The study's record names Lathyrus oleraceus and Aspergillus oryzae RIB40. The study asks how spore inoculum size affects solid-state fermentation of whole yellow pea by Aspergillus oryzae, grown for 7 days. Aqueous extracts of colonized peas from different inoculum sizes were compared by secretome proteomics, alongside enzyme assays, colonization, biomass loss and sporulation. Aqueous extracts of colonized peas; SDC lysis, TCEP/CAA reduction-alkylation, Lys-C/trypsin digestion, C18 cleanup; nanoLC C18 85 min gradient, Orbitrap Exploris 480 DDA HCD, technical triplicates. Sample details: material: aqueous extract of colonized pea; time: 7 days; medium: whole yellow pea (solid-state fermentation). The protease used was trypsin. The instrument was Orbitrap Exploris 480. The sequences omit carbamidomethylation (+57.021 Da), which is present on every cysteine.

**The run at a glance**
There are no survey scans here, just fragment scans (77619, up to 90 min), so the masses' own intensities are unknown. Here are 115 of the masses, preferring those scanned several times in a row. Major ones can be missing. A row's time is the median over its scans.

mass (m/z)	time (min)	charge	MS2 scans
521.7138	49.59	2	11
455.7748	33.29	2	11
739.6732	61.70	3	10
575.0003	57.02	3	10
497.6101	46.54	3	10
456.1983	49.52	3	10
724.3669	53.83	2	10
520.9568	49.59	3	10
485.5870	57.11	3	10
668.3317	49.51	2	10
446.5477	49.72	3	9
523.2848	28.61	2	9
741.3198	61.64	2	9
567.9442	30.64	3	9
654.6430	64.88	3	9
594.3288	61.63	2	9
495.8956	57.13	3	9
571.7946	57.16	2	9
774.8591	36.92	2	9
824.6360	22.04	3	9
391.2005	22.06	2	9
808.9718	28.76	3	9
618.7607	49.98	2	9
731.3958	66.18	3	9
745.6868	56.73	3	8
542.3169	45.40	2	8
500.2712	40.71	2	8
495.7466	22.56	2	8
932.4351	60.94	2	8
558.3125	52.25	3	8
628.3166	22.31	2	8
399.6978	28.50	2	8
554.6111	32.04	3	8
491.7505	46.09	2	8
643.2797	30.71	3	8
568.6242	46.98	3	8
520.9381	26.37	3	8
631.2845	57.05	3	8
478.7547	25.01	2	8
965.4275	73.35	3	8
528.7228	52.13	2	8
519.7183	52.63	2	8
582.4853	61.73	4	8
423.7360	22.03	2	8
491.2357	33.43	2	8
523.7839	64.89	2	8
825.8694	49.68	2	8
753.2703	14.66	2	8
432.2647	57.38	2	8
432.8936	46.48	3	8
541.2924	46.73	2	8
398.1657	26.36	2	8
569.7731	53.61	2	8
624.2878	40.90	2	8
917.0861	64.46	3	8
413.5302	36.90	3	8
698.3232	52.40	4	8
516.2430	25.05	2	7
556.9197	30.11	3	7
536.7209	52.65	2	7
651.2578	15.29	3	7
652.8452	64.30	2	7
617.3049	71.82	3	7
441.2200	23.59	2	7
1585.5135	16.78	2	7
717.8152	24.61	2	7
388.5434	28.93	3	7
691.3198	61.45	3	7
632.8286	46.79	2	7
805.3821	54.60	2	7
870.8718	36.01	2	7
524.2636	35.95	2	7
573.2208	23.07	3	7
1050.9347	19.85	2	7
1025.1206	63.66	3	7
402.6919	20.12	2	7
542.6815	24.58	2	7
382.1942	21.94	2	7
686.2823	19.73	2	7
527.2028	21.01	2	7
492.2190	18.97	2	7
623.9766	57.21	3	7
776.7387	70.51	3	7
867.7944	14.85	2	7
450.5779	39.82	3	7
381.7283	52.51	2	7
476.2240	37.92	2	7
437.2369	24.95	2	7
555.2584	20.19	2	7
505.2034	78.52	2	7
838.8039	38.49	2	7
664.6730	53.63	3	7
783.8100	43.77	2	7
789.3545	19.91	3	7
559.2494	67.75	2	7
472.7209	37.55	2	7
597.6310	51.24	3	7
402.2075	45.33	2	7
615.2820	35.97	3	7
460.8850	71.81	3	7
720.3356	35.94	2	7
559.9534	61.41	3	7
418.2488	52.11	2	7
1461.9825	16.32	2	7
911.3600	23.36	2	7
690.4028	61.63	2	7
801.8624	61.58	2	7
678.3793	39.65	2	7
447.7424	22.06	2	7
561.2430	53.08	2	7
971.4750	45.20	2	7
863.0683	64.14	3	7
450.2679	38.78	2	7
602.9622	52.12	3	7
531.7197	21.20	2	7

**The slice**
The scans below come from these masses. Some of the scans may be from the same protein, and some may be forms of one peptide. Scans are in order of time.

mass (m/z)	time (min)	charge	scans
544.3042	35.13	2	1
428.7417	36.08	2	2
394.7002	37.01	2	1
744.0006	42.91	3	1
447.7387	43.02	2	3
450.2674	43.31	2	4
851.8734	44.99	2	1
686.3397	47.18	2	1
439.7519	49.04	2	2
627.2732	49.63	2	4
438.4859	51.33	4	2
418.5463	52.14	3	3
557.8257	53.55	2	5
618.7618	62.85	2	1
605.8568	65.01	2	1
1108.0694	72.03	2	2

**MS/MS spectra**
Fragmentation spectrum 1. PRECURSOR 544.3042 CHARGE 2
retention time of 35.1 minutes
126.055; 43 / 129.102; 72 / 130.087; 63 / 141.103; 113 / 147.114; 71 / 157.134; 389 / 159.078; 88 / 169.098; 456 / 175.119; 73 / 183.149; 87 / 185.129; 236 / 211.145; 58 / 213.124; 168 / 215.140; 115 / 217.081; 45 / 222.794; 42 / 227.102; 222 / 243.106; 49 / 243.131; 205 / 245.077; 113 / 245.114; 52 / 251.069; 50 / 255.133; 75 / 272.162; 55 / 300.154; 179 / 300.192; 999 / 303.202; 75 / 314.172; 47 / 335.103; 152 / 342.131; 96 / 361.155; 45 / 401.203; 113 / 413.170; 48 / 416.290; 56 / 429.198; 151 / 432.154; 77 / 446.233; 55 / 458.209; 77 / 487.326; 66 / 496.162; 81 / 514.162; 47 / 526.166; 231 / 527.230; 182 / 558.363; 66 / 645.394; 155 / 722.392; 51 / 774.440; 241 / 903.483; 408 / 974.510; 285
Ions assigned: y1-H2O+ 129.10, y1-NH3+ 130.09, y1+ 147.11, a2+ 157.13, b2+ 185.13, y3+ 303.20, b3+ 314.17, y4+ 416.29, y5+ 487.33, y6+ 558.36, y7+ 645.39, y8+ 774.44, y9+ 903.48, y10+ 974.51
Peptide candidates:
#1 LAEESAALGVK 0.99

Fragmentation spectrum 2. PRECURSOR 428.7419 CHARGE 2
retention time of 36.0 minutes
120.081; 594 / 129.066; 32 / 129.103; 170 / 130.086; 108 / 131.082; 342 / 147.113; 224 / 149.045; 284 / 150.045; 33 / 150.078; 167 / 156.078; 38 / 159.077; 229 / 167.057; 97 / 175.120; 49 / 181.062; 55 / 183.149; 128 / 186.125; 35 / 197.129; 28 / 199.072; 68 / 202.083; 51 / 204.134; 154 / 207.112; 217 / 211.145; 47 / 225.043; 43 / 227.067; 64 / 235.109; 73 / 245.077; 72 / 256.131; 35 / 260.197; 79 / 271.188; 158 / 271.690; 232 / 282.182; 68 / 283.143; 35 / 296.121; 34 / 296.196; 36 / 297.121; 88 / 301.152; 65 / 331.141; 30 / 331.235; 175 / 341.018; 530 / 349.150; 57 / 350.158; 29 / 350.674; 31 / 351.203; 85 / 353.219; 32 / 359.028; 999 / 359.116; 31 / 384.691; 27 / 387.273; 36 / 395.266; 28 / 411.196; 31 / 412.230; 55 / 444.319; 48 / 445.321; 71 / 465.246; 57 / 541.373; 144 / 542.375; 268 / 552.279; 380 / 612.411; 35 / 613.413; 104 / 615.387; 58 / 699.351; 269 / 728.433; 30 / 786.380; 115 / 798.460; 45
Ions assigned: y1-H2O+ 129.10, y1-NH3+ 130.09, y1+ 147.11, b2-H2O+ 227.07, b2+ 245.08, y2+ 260.20, y5++ 271.19, y3+ 331.24, y4+ 444.32, y5+ 541.37, y6+ 612.41
Peptide candidates:
#1 EDAPIALK 0.90
Probably co-isolated: ASFSNFGK, charge 2, m/z 429.21; its peaks: b2+ 159.08, y2+ 204.13, y3+ 351.20, y4+ 465.25, y5+ 552.28, y6+ 699.35, y7+ 786.38

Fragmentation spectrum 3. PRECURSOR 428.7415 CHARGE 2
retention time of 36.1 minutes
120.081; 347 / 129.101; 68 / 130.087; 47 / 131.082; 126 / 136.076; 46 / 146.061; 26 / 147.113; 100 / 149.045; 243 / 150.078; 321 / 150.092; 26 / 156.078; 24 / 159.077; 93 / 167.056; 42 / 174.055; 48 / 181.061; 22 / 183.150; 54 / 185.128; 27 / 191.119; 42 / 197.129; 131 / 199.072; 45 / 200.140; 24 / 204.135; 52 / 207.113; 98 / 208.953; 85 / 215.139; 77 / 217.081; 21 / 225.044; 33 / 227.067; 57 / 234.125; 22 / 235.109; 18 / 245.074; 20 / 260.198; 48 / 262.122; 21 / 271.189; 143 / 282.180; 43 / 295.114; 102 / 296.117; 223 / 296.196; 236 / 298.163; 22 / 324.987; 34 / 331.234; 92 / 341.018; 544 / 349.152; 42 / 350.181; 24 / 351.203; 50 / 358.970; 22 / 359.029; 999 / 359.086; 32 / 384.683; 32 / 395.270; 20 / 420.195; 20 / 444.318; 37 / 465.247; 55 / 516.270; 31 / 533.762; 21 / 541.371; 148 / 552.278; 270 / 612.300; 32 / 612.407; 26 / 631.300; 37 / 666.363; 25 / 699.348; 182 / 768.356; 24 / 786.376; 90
The same precursor as scan 2 and at about the same time. Shared peaks include that scan's b2+, y1+, y2+, y3+, y4+, y5+, y5++ and y6+.
Ions assigned: y1-H2O+ 129.10, y1-NH3+ 130.09, y1+ 147.11, a2+ 217.08, b2-H2O+ 227.07, b2+ 245.07, y2+ 260.20, y5++ 271.19, y3+ 331.23, y4+ 444.32, y5+ 541.37, y6+ 612.41
Peptide candidates:
#1 EDAPIALK 0.90
Probably co-isolated: ASFSNFGK, charge 2, m/z 429.21; its peaks: b2+ 159.08, y2+ 204.14, y3+ 351.20, y4+ 465.25, y5+ 552.28, y6+ 699.35, y7+ 786.38

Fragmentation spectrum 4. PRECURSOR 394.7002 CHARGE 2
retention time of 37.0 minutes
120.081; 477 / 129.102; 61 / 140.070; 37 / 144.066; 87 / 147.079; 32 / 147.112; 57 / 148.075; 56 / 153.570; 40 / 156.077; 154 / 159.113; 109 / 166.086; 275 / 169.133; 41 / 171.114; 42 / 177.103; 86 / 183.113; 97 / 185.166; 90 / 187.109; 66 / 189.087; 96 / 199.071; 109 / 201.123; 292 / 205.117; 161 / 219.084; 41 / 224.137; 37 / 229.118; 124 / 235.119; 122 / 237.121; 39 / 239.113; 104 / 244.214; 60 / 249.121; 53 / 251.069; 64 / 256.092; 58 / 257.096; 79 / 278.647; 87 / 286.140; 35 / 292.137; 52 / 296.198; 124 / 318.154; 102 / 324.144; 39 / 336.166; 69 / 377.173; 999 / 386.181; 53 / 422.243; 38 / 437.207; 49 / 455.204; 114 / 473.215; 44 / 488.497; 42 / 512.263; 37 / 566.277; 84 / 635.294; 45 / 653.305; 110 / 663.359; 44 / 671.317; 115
Ions assigned: imm F 120.08, a2+ 171.11, y2-H2O+ 187.11, y2+ 205.12, b3-H2O+ 318.15, b3+ 336.17, p-NH3++ 386.18, b4+ 437.21, int. HTFS 473.22, b5-H2O+ 566.28, b6-H2O+ 653.31, b6+ 671.32
Peptide candidates:
#1 TPHTFSV 0.45

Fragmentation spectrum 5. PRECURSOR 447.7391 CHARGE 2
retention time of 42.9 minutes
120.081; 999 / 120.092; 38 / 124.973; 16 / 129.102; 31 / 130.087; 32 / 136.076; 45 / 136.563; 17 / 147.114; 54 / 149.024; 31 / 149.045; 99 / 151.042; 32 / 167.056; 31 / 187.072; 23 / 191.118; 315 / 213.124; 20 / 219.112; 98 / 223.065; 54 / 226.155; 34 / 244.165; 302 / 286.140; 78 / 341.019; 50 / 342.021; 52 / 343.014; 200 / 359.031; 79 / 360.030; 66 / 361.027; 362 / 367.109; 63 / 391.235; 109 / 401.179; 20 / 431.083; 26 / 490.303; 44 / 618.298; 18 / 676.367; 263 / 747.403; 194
Ions assigned: imm F 120.08, y1-H2O+ 129.10, y1-NH3+ 130.09, y1+ 147.11, int. GE 187.07, a2+ 191.12, b2+ 219.11, y2-H2O+ 226.16, y2+ 244.17, int. GEV 286.14, y3+ 391.24, y4+ 490.30, y6+ 676.37, y7+ 747.40
Peptide candidates:
#1 FAGEVFPK 0.99

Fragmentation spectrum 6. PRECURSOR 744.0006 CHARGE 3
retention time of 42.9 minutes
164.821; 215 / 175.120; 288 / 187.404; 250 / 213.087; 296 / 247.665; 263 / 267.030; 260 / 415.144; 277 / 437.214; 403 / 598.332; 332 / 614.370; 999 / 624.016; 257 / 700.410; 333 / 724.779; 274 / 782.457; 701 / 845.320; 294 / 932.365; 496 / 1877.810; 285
Ions assigned: y1+ 175.12, int. PD 213.09, y3+ 437.21, b5+ 614.37, b7+ 782.46, y6+ 845.32, y7+ 932.37
Peptide candidates:
#1 KPFLQPAPDSDTSCM[+15.9949]TFDR selected as M+1 0.90

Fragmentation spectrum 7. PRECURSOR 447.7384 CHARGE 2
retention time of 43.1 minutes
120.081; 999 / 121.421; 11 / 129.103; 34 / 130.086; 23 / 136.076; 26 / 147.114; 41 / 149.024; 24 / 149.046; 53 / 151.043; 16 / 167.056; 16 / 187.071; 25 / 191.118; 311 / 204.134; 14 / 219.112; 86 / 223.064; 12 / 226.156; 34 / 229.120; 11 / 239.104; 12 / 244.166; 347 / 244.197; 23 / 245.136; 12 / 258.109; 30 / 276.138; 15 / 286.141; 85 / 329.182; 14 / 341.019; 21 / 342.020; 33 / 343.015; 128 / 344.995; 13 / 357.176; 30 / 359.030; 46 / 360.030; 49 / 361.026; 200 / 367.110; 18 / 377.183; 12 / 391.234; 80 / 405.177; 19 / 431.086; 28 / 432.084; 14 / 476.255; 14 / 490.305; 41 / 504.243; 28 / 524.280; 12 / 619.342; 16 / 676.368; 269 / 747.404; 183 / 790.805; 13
The same precursor as scan 5 and at about the same time. Shared peaks include that scan's b2+, y1+, y2+, y3+, y4+, y6+ and y7+.
Ions assigned: imm F 120.08, y1-H2O+ 129.10, y1-NH3+ 130.09, y1+ 147.11, int. GE 187.07, a2+ 191.12, b2+ 219.11, y2-H2O+ 226.16, int. EV 229.12, y2+ 244.17, int. AGE 258.11, b3+ 276.14, int. GEV 286.14, int. AGEV 357.18, a4+ 377.18, y3+ 391.23, b4+ 405.18, y4+ 490.31, b5+ 504.24, y5+ 619.34, y6+ 676.37, y7+ 747.40
Peptide candidates:
#1 FAGEVFPK 0.99

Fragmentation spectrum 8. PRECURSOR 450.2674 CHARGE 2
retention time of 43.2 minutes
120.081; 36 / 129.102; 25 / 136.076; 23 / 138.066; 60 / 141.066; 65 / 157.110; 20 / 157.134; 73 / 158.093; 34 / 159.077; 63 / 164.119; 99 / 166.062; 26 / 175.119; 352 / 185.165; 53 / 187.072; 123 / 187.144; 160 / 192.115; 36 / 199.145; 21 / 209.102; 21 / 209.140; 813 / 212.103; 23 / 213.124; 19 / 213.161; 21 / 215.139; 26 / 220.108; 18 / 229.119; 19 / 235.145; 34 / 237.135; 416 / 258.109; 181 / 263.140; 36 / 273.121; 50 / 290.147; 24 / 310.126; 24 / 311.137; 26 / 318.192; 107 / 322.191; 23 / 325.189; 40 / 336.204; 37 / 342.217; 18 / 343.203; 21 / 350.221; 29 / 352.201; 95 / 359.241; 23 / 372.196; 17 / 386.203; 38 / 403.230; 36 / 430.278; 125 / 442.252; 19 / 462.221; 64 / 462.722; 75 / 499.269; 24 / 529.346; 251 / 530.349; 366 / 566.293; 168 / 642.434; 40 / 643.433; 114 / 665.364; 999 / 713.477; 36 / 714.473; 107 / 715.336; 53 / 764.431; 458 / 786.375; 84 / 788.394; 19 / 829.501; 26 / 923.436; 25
Ions assigned: y1-H2O+ 157.11, y1-NH3+ 158.09, a2+ 159.08, y1+ 175.12, b2+ 187.07, b3+ 258.11, y3-NH3+ 342.22, y3+ 359.24, y4+ 430.28, y5+ 529.35, y6+ 642.43
Peptide candidates:
#1 ADAIVAAIR 0.99

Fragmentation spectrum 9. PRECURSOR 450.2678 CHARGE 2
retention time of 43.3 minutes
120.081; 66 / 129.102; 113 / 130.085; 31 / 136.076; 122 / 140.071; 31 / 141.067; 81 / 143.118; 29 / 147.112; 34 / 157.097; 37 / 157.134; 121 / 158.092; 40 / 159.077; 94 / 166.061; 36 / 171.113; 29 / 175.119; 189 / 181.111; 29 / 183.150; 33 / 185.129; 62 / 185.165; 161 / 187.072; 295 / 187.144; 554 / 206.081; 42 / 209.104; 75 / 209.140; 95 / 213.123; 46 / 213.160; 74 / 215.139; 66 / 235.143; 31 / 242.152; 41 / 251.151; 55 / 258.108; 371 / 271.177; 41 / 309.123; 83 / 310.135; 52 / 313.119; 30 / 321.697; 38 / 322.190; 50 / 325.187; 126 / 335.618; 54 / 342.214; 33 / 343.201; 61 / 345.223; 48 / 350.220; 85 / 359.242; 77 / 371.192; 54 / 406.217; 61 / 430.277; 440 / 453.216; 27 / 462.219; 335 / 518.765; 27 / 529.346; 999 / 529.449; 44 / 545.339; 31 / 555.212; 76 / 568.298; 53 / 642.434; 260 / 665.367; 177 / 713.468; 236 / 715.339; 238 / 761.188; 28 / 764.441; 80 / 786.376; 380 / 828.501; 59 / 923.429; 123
Same precursor as scan 8 and at about the same time. The peaks in common include scan 8's b2+, b3+, y1+, y3+, y4+, y5+ and y6+.
Ions assigned: int. VA-CO 143.12, int. AI-CO 157.13, y1-NH3+ 158.09, a2+ 159.08, int. VA 171.11, y1+ 175.12, int. AI 185.13, int. IV-CO 185.17, b2+ 187.07, int. IV 213.16, int. VAA 242.15, b3+ 258.11, y2-NH3+ 271.18, y3-NH3+ 342.21, y3+ 359.24, b4+ 371.19, y4+ 430.28, y5+ 529.35, y6+ 642.43, y7+ 713.47, y8+ 828.50
Peptide candidates:
#1 ADAIVAAIR 0.99

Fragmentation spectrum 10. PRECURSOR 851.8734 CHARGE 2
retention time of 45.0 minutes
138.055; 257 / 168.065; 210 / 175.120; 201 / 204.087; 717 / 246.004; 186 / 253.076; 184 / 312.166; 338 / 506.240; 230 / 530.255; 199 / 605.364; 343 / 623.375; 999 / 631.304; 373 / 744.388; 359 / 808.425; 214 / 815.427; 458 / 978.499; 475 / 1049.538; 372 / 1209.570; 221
Ions assigned: y1+ 175.12, y4+ 530.26, y5+ 631.30, y6+ 744.39, y7+ 815.43, y8+ 978.50, y9+ 1049.54, y10+ 1209.57
Peptide candidates:
#1 GTGYDCAYALTPEER 0.99

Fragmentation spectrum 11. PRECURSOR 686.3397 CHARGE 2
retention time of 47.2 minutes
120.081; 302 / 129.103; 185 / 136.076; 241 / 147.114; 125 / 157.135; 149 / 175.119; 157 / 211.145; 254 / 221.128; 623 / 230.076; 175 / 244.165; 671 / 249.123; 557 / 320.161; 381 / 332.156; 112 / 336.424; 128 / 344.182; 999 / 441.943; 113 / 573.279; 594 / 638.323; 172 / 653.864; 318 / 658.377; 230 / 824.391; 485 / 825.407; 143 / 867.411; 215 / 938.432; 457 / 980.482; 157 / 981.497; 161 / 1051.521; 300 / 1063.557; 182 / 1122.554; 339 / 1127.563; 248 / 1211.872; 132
Ions assigned: imm F 120.08, imm Y 136.08, y1+ 175.12, a2+ 221.13, b2+ 249.12, b3+ 320.16, y5+ 638.32, y7+ 824.39, y8+ 938.43, y9+ 1051.52, y10+ 1122.55
Peptide candidates:
#1 TFALNGENVSYR selected as M+1 0.99

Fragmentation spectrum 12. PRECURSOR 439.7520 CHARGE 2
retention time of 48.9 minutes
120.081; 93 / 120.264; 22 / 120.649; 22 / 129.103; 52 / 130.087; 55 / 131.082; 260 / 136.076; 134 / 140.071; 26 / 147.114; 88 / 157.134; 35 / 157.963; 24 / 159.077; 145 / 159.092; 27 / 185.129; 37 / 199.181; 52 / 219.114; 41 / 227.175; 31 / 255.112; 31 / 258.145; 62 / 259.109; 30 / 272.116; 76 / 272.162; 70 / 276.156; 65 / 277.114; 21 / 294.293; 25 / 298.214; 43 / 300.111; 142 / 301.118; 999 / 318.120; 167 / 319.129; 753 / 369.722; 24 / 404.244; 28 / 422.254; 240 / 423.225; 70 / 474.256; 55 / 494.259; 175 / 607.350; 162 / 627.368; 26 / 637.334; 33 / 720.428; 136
Ions assigned: imm F 120.08, y1-H2O+ 129.10, y1-NH3+ 130.09, a2+ 131.08, y1+ 147.11, b2+ 159.08, y2-H2O+ 258.15, b3+ 272.16, y2+ 276.16, int. ALI 298.21, y3+ 423.23, y4+ 494.26, y5+ 607.35, y6+ 720.43
Peptide candidates:
#1 SALIAFEK 0.99

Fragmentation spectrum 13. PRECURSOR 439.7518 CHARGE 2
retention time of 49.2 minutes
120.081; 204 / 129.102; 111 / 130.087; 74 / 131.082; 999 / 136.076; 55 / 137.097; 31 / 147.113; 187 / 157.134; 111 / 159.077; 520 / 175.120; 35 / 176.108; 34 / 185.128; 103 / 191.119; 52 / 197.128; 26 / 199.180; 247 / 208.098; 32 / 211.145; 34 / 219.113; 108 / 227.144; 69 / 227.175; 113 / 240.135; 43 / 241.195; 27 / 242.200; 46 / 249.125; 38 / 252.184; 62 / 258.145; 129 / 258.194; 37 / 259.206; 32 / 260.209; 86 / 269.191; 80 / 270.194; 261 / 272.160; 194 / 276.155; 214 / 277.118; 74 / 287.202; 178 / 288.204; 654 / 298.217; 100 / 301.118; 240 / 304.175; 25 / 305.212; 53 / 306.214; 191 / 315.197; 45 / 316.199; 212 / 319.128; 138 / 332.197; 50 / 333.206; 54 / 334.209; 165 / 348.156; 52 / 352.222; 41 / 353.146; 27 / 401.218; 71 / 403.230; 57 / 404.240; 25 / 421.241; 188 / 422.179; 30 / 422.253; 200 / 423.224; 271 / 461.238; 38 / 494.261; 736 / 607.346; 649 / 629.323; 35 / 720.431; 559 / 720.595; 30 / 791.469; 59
The same precursor as scan 12 and at about the same time. Shared peaks include scan 12's b2+, b3+, y1+, y2+, y3+, y4+, y5+ and y6+.
Ions assigned: imm F 120.08, y1-H2O+ 129.10, y1-NH3+ 130.09, a2+ 131.08, y1+ 147.11, int. AL-CO 157.13, b2+ 159.08, int. AL 185.13, int. AF-CO 191.12, int. LI-CO 199.18, int. AF 219.11, int. LI 227.18, int. FE-CO 249.13, y2-H2O+ 258.15, b3+ 272.16, y2+ 276.16, int. FE 277.12, y5++ 304.18, int. IAF 332.20, int. AFE 348.16, y3+ 423.22, int. IAFE 461.24, y4+ 494.26, y5+ 607.35, y6+ 720.43, y7+ 791.47
Peptide candidates:
#1 SALIAFEK 0.99

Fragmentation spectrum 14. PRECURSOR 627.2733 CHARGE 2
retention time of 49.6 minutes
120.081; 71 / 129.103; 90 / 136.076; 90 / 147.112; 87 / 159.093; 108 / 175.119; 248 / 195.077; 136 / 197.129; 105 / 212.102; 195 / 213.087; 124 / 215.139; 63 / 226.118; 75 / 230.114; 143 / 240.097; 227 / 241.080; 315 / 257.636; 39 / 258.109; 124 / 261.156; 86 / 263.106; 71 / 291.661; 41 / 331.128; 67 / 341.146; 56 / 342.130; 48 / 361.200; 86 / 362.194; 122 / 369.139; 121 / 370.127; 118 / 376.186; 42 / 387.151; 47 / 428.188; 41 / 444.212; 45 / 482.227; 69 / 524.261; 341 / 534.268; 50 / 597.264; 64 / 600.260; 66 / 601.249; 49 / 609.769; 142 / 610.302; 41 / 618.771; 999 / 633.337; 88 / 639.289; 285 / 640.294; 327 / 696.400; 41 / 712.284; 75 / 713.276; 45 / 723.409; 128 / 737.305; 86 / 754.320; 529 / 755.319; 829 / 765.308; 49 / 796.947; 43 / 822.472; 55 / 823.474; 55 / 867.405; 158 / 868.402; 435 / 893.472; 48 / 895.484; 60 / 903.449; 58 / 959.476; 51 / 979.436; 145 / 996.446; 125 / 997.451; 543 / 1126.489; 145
Ions assigned: imm Y 136.08, imm W 159.09, y1+ 175.12, a2+ 230.11, b2-H2O+ 240.10, b2-NH3+ 241.08, b2+ 258.11, y2+ 361.20, b3-H2O+ 369.14, b3-NH3+ 370.13, b3+ 387.15, b4-H2O+ 482.23, y3+ 524.26, p-NH3++ 618.77, y4+ 639.29, b6-H2O+ 712.28, y5+ 754.32, y6+ 867.41, y7+ 996.45
Peptide candidates:
#1 QEEIDDYWR 0.99

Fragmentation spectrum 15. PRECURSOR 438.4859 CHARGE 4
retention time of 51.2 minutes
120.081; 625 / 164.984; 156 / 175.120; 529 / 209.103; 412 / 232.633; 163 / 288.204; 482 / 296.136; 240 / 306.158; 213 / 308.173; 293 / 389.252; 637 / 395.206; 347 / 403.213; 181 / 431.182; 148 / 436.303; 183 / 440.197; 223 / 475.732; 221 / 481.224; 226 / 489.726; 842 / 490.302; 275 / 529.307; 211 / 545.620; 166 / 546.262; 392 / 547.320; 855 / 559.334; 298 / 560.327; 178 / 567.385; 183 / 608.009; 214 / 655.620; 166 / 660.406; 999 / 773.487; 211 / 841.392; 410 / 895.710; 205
Ions assigned: imm F 120.08, y1+ 175.12, int. AH 209.10, y2+ 288.20, int. AHS 296.14, b3+ 308.17, y3+ 389.25, b4+ 395.21, b9++ 489.73, y4+ 490.30, y5-H2O+ 529.31, b10++ 546.26, y5+ 547.32, y6+ 660.41, y7+ 773.49, b8+ 841.39
Peptide candidates:
#1 VAHSPSFDHLIGTTLR 0.99

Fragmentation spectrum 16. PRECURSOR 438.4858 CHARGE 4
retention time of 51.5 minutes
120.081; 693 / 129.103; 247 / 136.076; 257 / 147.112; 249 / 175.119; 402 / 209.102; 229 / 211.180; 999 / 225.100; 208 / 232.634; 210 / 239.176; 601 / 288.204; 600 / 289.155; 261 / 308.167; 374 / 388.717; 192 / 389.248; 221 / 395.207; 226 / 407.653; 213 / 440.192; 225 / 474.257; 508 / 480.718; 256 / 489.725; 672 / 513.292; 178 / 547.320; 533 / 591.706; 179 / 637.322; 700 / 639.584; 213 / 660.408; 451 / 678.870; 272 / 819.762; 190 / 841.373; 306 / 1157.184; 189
The same precursor as scan 15 and at about the same time. Shared peaks include scan 15's b4+, b8+, b9++, y1+, y2+, y3+, y5+ and y6+.
Ions assigned: imm F 120.08, y1+ 175.12, int. AH 209.10, int. HS 225.10, y2+ 288.20, b3+ 308.17, y3+ 389.25, b4+ 395.21, b9-H2O++ 480.72, b9++ 489.73, y9++ 513.29, y5+ 547.32, y6+ 660.41, y12++ 678.87, b8+ 841.37
Peptide candidates:
#1 VAHSPSFDHLIGTTLR 0.99

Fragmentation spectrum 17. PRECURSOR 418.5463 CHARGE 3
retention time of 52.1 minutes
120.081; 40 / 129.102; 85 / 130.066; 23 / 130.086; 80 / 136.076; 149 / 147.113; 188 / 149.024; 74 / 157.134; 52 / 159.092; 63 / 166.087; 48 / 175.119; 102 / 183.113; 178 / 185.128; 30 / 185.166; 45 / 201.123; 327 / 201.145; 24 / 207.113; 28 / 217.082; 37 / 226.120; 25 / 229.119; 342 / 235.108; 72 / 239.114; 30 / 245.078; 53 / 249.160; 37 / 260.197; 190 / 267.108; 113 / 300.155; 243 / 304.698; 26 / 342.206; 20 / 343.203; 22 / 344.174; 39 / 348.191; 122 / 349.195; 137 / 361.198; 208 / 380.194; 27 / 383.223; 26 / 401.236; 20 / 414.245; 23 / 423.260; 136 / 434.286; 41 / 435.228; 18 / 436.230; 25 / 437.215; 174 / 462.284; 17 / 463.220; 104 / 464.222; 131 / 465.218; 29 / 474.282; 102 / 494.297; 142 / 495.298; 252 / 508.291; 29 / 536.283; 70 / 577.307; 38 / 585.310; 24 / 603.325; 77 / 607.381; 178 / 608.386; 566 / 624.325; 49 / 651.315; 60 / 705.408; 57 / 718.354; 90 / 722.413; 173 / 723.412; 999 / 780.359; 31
Ions assigned: imm W 159.09, y1+ 175.12, a2+ 239.11, b2+ 267.11, y2-NH3+ 344.17, y2+ 361.20, b3+ 380.19, b4+ 437.22, y3+ 474.28, a5+ 508.29, b5+ 536.28, y4-H2O+ 585.31, y4+ 603.33, b6+ 651.32, y5+ 718.35, b7+ 780.36
Peptide candidates:
#1 HELGVDEIWR 0.99
Probably co-isolated: LDLAYIK, charge 2, m/z 418.25; its peaks: y1+ 147.11, b2+ 229.12, y2+ 260.20, b3+ 342.21, y3+ 423.26, y4+ 494.30, y5+ 607.38, y6+ 722.41

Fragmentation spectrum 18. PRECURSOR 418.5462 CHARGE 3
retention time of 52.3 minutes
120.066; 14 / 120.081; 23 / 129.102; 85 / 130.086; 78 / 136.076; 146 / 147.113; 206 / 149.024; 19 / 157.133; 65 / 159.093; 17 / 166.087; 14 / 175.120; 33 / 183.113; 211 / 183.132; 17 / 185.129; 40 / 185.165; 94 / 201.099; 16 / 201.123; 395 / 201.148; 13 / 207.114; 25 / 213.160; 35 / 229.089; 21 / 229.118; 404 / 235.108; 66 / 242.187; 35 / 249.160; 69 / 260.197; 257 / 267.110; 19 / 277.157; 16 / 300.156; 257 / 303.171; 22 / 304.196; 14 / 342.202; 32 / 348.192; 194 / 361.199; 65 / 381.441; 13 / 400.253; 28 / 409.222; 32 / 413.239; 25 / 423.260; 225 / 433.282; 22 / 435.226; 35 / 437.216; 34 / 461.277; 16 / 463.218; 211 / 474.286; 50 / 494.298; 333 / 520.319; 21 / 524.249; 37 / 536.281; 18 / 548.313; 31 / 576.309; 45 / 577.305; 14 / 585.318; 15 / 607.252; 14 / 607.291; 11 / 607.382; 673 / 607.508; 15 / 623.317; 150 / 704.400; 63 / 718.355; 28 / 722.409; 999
Same precursor as scan 17 and at about the same time. Shared peaks include that scan's b2+, b4+, b5+, y1+, y2+, y3+ and y5+.
Ions assigned: imm W 159.09, y1+ 175.12, b2+ 267.11, y2+ 361.20, a4+ 409.22, b4+ 437.22, y3+ 474.29, b5+ 536.28, y4-H2O+ 585.32, y5+ 718.36
Peptide candidates:
#1 HELGVDEIWR 0.75

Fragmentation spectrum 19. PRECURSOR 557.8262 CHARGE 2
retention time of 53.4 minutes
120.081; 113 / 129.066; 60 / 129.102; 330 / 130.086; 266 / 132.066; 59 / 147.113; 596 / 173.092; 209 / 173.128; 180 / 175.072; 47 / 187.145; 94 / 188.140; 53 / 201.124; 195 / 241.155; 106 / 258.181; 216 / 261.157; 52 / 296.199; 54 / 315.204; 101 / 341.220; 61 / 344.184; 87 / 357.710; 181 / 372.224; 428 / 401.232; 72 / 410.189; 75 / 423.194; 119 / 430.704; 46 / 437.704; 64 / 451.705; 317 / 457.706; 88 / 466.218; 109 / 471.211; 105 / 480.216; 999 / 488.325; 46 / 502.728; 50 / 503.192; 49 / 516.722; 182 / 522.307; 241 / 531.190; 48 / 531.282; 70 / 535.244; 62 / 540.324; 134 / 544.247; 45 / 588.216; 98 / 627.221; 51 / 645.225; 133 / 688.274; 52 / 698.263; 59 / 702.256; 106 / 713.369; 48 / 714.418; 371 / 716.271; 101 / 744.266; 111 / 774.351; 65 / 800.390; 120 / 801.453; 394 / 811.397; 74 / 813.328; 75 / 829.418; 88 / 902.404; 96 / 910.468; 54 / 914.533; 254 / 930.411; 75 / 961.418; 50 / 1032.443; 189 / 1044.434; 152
Ions assigned: a2+ 173.13, b2+ 201.12, b3-H2O+ 296.20, y6++ 357.71, b4+ 401.23, y4+ 488.33, y6+ 714.42, y7+ 801.45, y8+ 914.53
Peptide candidates:
#1 VTISPELSIR 0.90

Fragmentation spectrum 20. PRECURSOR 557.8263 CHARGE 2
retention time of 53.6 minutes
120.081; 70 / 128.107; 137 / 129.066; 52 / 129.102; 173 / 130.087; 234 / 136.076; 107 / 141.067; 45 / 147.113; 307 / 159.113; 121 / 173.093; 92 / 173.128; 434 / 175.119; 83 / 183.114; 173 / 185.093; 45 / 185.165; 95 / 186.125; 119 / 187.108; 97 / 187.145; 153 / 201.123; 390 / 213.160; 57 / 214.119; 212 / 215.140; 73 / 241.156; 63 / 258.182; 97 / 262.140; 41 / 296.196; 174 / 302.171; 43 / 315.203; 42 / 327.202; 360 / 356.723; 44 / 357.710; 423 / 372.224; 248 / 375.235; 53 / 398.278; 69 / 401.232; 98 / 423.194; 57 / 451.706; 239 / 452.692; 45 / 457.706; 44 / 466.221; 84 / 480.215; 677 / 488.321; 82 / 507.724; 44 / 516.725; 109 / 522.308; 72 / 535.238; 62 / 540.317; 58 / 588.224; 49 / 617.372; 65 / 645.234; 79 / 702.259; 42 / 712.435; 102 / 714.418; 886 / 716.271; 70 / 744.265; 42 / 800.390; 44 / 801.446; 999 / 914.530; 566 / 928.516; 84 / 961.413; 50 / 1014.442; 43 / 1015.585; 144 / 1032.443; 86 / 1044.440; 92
Same precursor as scan 19 and at about the same time. The peaks in common include scan 19's b2+, b4+, y4+, y6+, y6++, y7+ and y8+.
Ions assigned: a2+ 173.13, y1+ 175.12, b2-H2O+ 183.11, int. SP 185.09, int. TI-CO 187.15, b2+ 201.12, int. TI 215.14, b3-H2O+ 296.20, int. TIS 302.17, y6++ 357.71, y3+ 375.24, b4+ 401.23, y4+ 488.32, y5+ 617.37, y6+ 714.42, y7+ 801.45, y8+ 914.53, y9+ 1015.59
Peptide candidates:
#1 VTISPELSIR 0.99

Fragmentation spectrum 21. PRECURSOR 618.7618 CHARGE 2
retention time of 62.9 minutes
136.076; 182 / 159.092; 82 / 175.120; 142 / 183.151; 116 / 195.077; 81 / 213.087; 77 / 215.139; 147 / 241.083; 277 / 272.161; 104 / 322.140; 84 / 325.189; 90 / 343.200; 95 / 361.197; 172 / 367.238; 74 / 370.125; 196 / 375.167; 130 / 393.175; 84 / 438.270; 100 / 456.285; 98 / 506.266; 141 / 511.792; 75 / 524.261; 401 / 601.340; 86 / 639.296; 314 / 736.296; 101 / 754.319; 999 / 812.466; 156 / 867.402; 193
Relative to scan 14, this peptide measures about 17.02 Da lighter. Recurring here: that scan's y1+, y2+, y3+, y4+, y5+ and y6+. Moved by the same mass: that scan's b2+ to 241.08, b3+ to 370.13.
Ions assigned: imm Y 136.08, imm W 159.09, y1+ 175.12, a2+ 213.09, b2+ 241.08, y2+ 361.20, b3+ 370.13, y3+ 524.26, y4+ 639.30, y5+ 754.32, y6+ 867.40
Peptide candidates:
#1 [-17.0265]-QEEIDDYWR 0.99

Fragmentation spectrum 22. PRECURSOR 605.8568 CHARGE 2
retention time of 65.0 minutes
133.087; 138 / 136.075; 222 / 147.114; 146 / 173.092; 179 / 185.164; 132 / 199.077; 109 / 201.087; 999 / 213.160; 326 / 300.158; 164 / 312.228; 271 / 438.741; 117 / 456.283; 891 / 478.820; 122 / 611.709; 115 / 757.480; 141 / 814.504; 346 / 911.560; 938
Ions assigned: y1+ 147.11, a2+ 173.09, b2+ 201.09, b3+ 300.16, y9++ 456.28, y7+ 757.48, y8+ 814.50, y9+ 911.56
Peptide candidates:
#1 AEVPGLIALAEK 0.90

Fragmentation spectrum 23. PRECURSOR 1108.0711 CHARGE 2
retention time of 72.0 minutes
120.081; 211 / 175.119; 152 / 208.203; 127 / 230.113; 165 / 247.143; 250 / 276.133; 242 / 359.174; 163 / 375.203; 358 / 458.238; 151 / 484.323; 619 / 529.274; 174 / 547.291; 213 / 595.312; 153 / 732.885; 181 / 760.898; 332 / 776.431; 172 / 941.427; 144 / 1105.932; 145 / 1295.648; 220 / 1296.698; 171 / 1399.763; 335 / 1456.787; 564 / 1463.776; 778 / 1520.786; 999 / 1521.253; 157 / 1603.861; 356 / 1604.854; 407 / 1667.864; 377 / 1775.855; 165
Ions assigned: imm F 120.08, y1+ 175.12, int. QT 230.11, b2+ 247.14, int. FQ 276.13, b3+ 375.20, b4-H2O+ 458.24, y4+ 484.32, b5-H2O+ 529.27, b5+ 547.29, y14++ 760.90, y6+ 776.43, y11+ 1295.65, y13-CH4SO+ 1399.76, y14-CH4SO+ 1456.79, y13+ 1463.78, y14+ 1520.79, y15-CH4SO+ 1603.86, y15-CH4SO+ isotope 1604.85, y15+ 1667.86
Peptide candidates:
#1 VFQTAFGPAGTM[+15.9949]LTYEPIVR selected as M+1 0.90

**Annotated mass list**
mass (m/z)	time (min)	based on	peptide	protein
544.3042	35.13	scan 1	LAEESAALGVK	aglC
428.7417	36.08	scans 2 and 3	EDAPIALK	DNA, SC012 (Q2UDQ1)
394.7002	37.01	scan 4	TPHTFSV (only a guess)	DNA, SC012 (Q2UDQ1), if the peptide is right
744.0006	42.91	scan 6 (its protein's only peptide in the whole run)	KPFLQPAPDSDTSCM[+15.9949]TFDR selected as M+1	DNA, SC020 (Q2U3L3) (rests on one peptide)
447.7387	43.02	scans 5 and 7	FAGEVFPK	adenosine deaminase (Q2U1E5)
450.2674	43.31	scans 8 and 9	ADAIVAAIR	adenosine deaminase (Q2U1E5)
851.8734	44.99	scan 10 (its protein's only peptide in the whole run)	GTGYDCAYALTPEER	DNA, SC020 (Q2U3L3) (rests on one peptide)
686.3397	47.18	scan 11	TFALNGENVSYR selected as M+1	aglC
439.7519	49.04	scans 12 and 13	SALIAFEK	adenosine deaminase (Q2U1E5)
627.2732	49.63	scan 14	QEEIDDYWR	adenosine deaminase (Q2U1E5)
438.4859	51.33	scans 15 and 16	VAHSPSFDHLIGTTLR	DNA, SC012 (Q2UDQ1)
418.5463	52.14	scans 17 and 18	HELGVDEIWR	adenosine deaminase (Q2U1E5)
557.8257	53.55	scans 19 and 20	VTISPELSIR	adenosine deaminase (Q2U1E5)
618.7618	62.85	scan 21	[-17.0265]-QEEIDDYWR	adenosine deaminase (Q2U1E5)
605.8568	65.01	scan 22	AEVPGLIALAEK	aglC
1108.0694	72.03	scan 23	VFQTAFGPAGTM[+15.9949]LTYEPIVR selected as M+1	adenosine deaminase (Q2U1E5)

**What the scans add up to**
- Scans 1, 11 and 22: 3 peptides of Probable alpha-galactosidase C (aglC, Q2TW69). These scans cover residues 42-53, 373-383 and 641-652 of its 751 residues.
- Scans 2, 3, 15 and 16: 2 peptides of DNA, SC012 (AO090012000083, Q2UDQ1). These scans cover residues 447-470 of its 477 residues. Scan 4 may belong here too.
- Scans 5, 7, 8, 9, 12, 13, 14, 17, 19, 20, 21 and 23: 7 peptides of adenosine deaminase (AO090011000062, Q2U1E5). These scans cover residues 37-44, 63-80, 94-101 and 217-256 of its 577 residues. Scan 18 may belong here too.
- Scans 6 and 10: 2 peptides of DNA, SC020 (AO090020000710, Q2U3L3). These scans cover residues 89-103 and 153-171 of its 227 residues.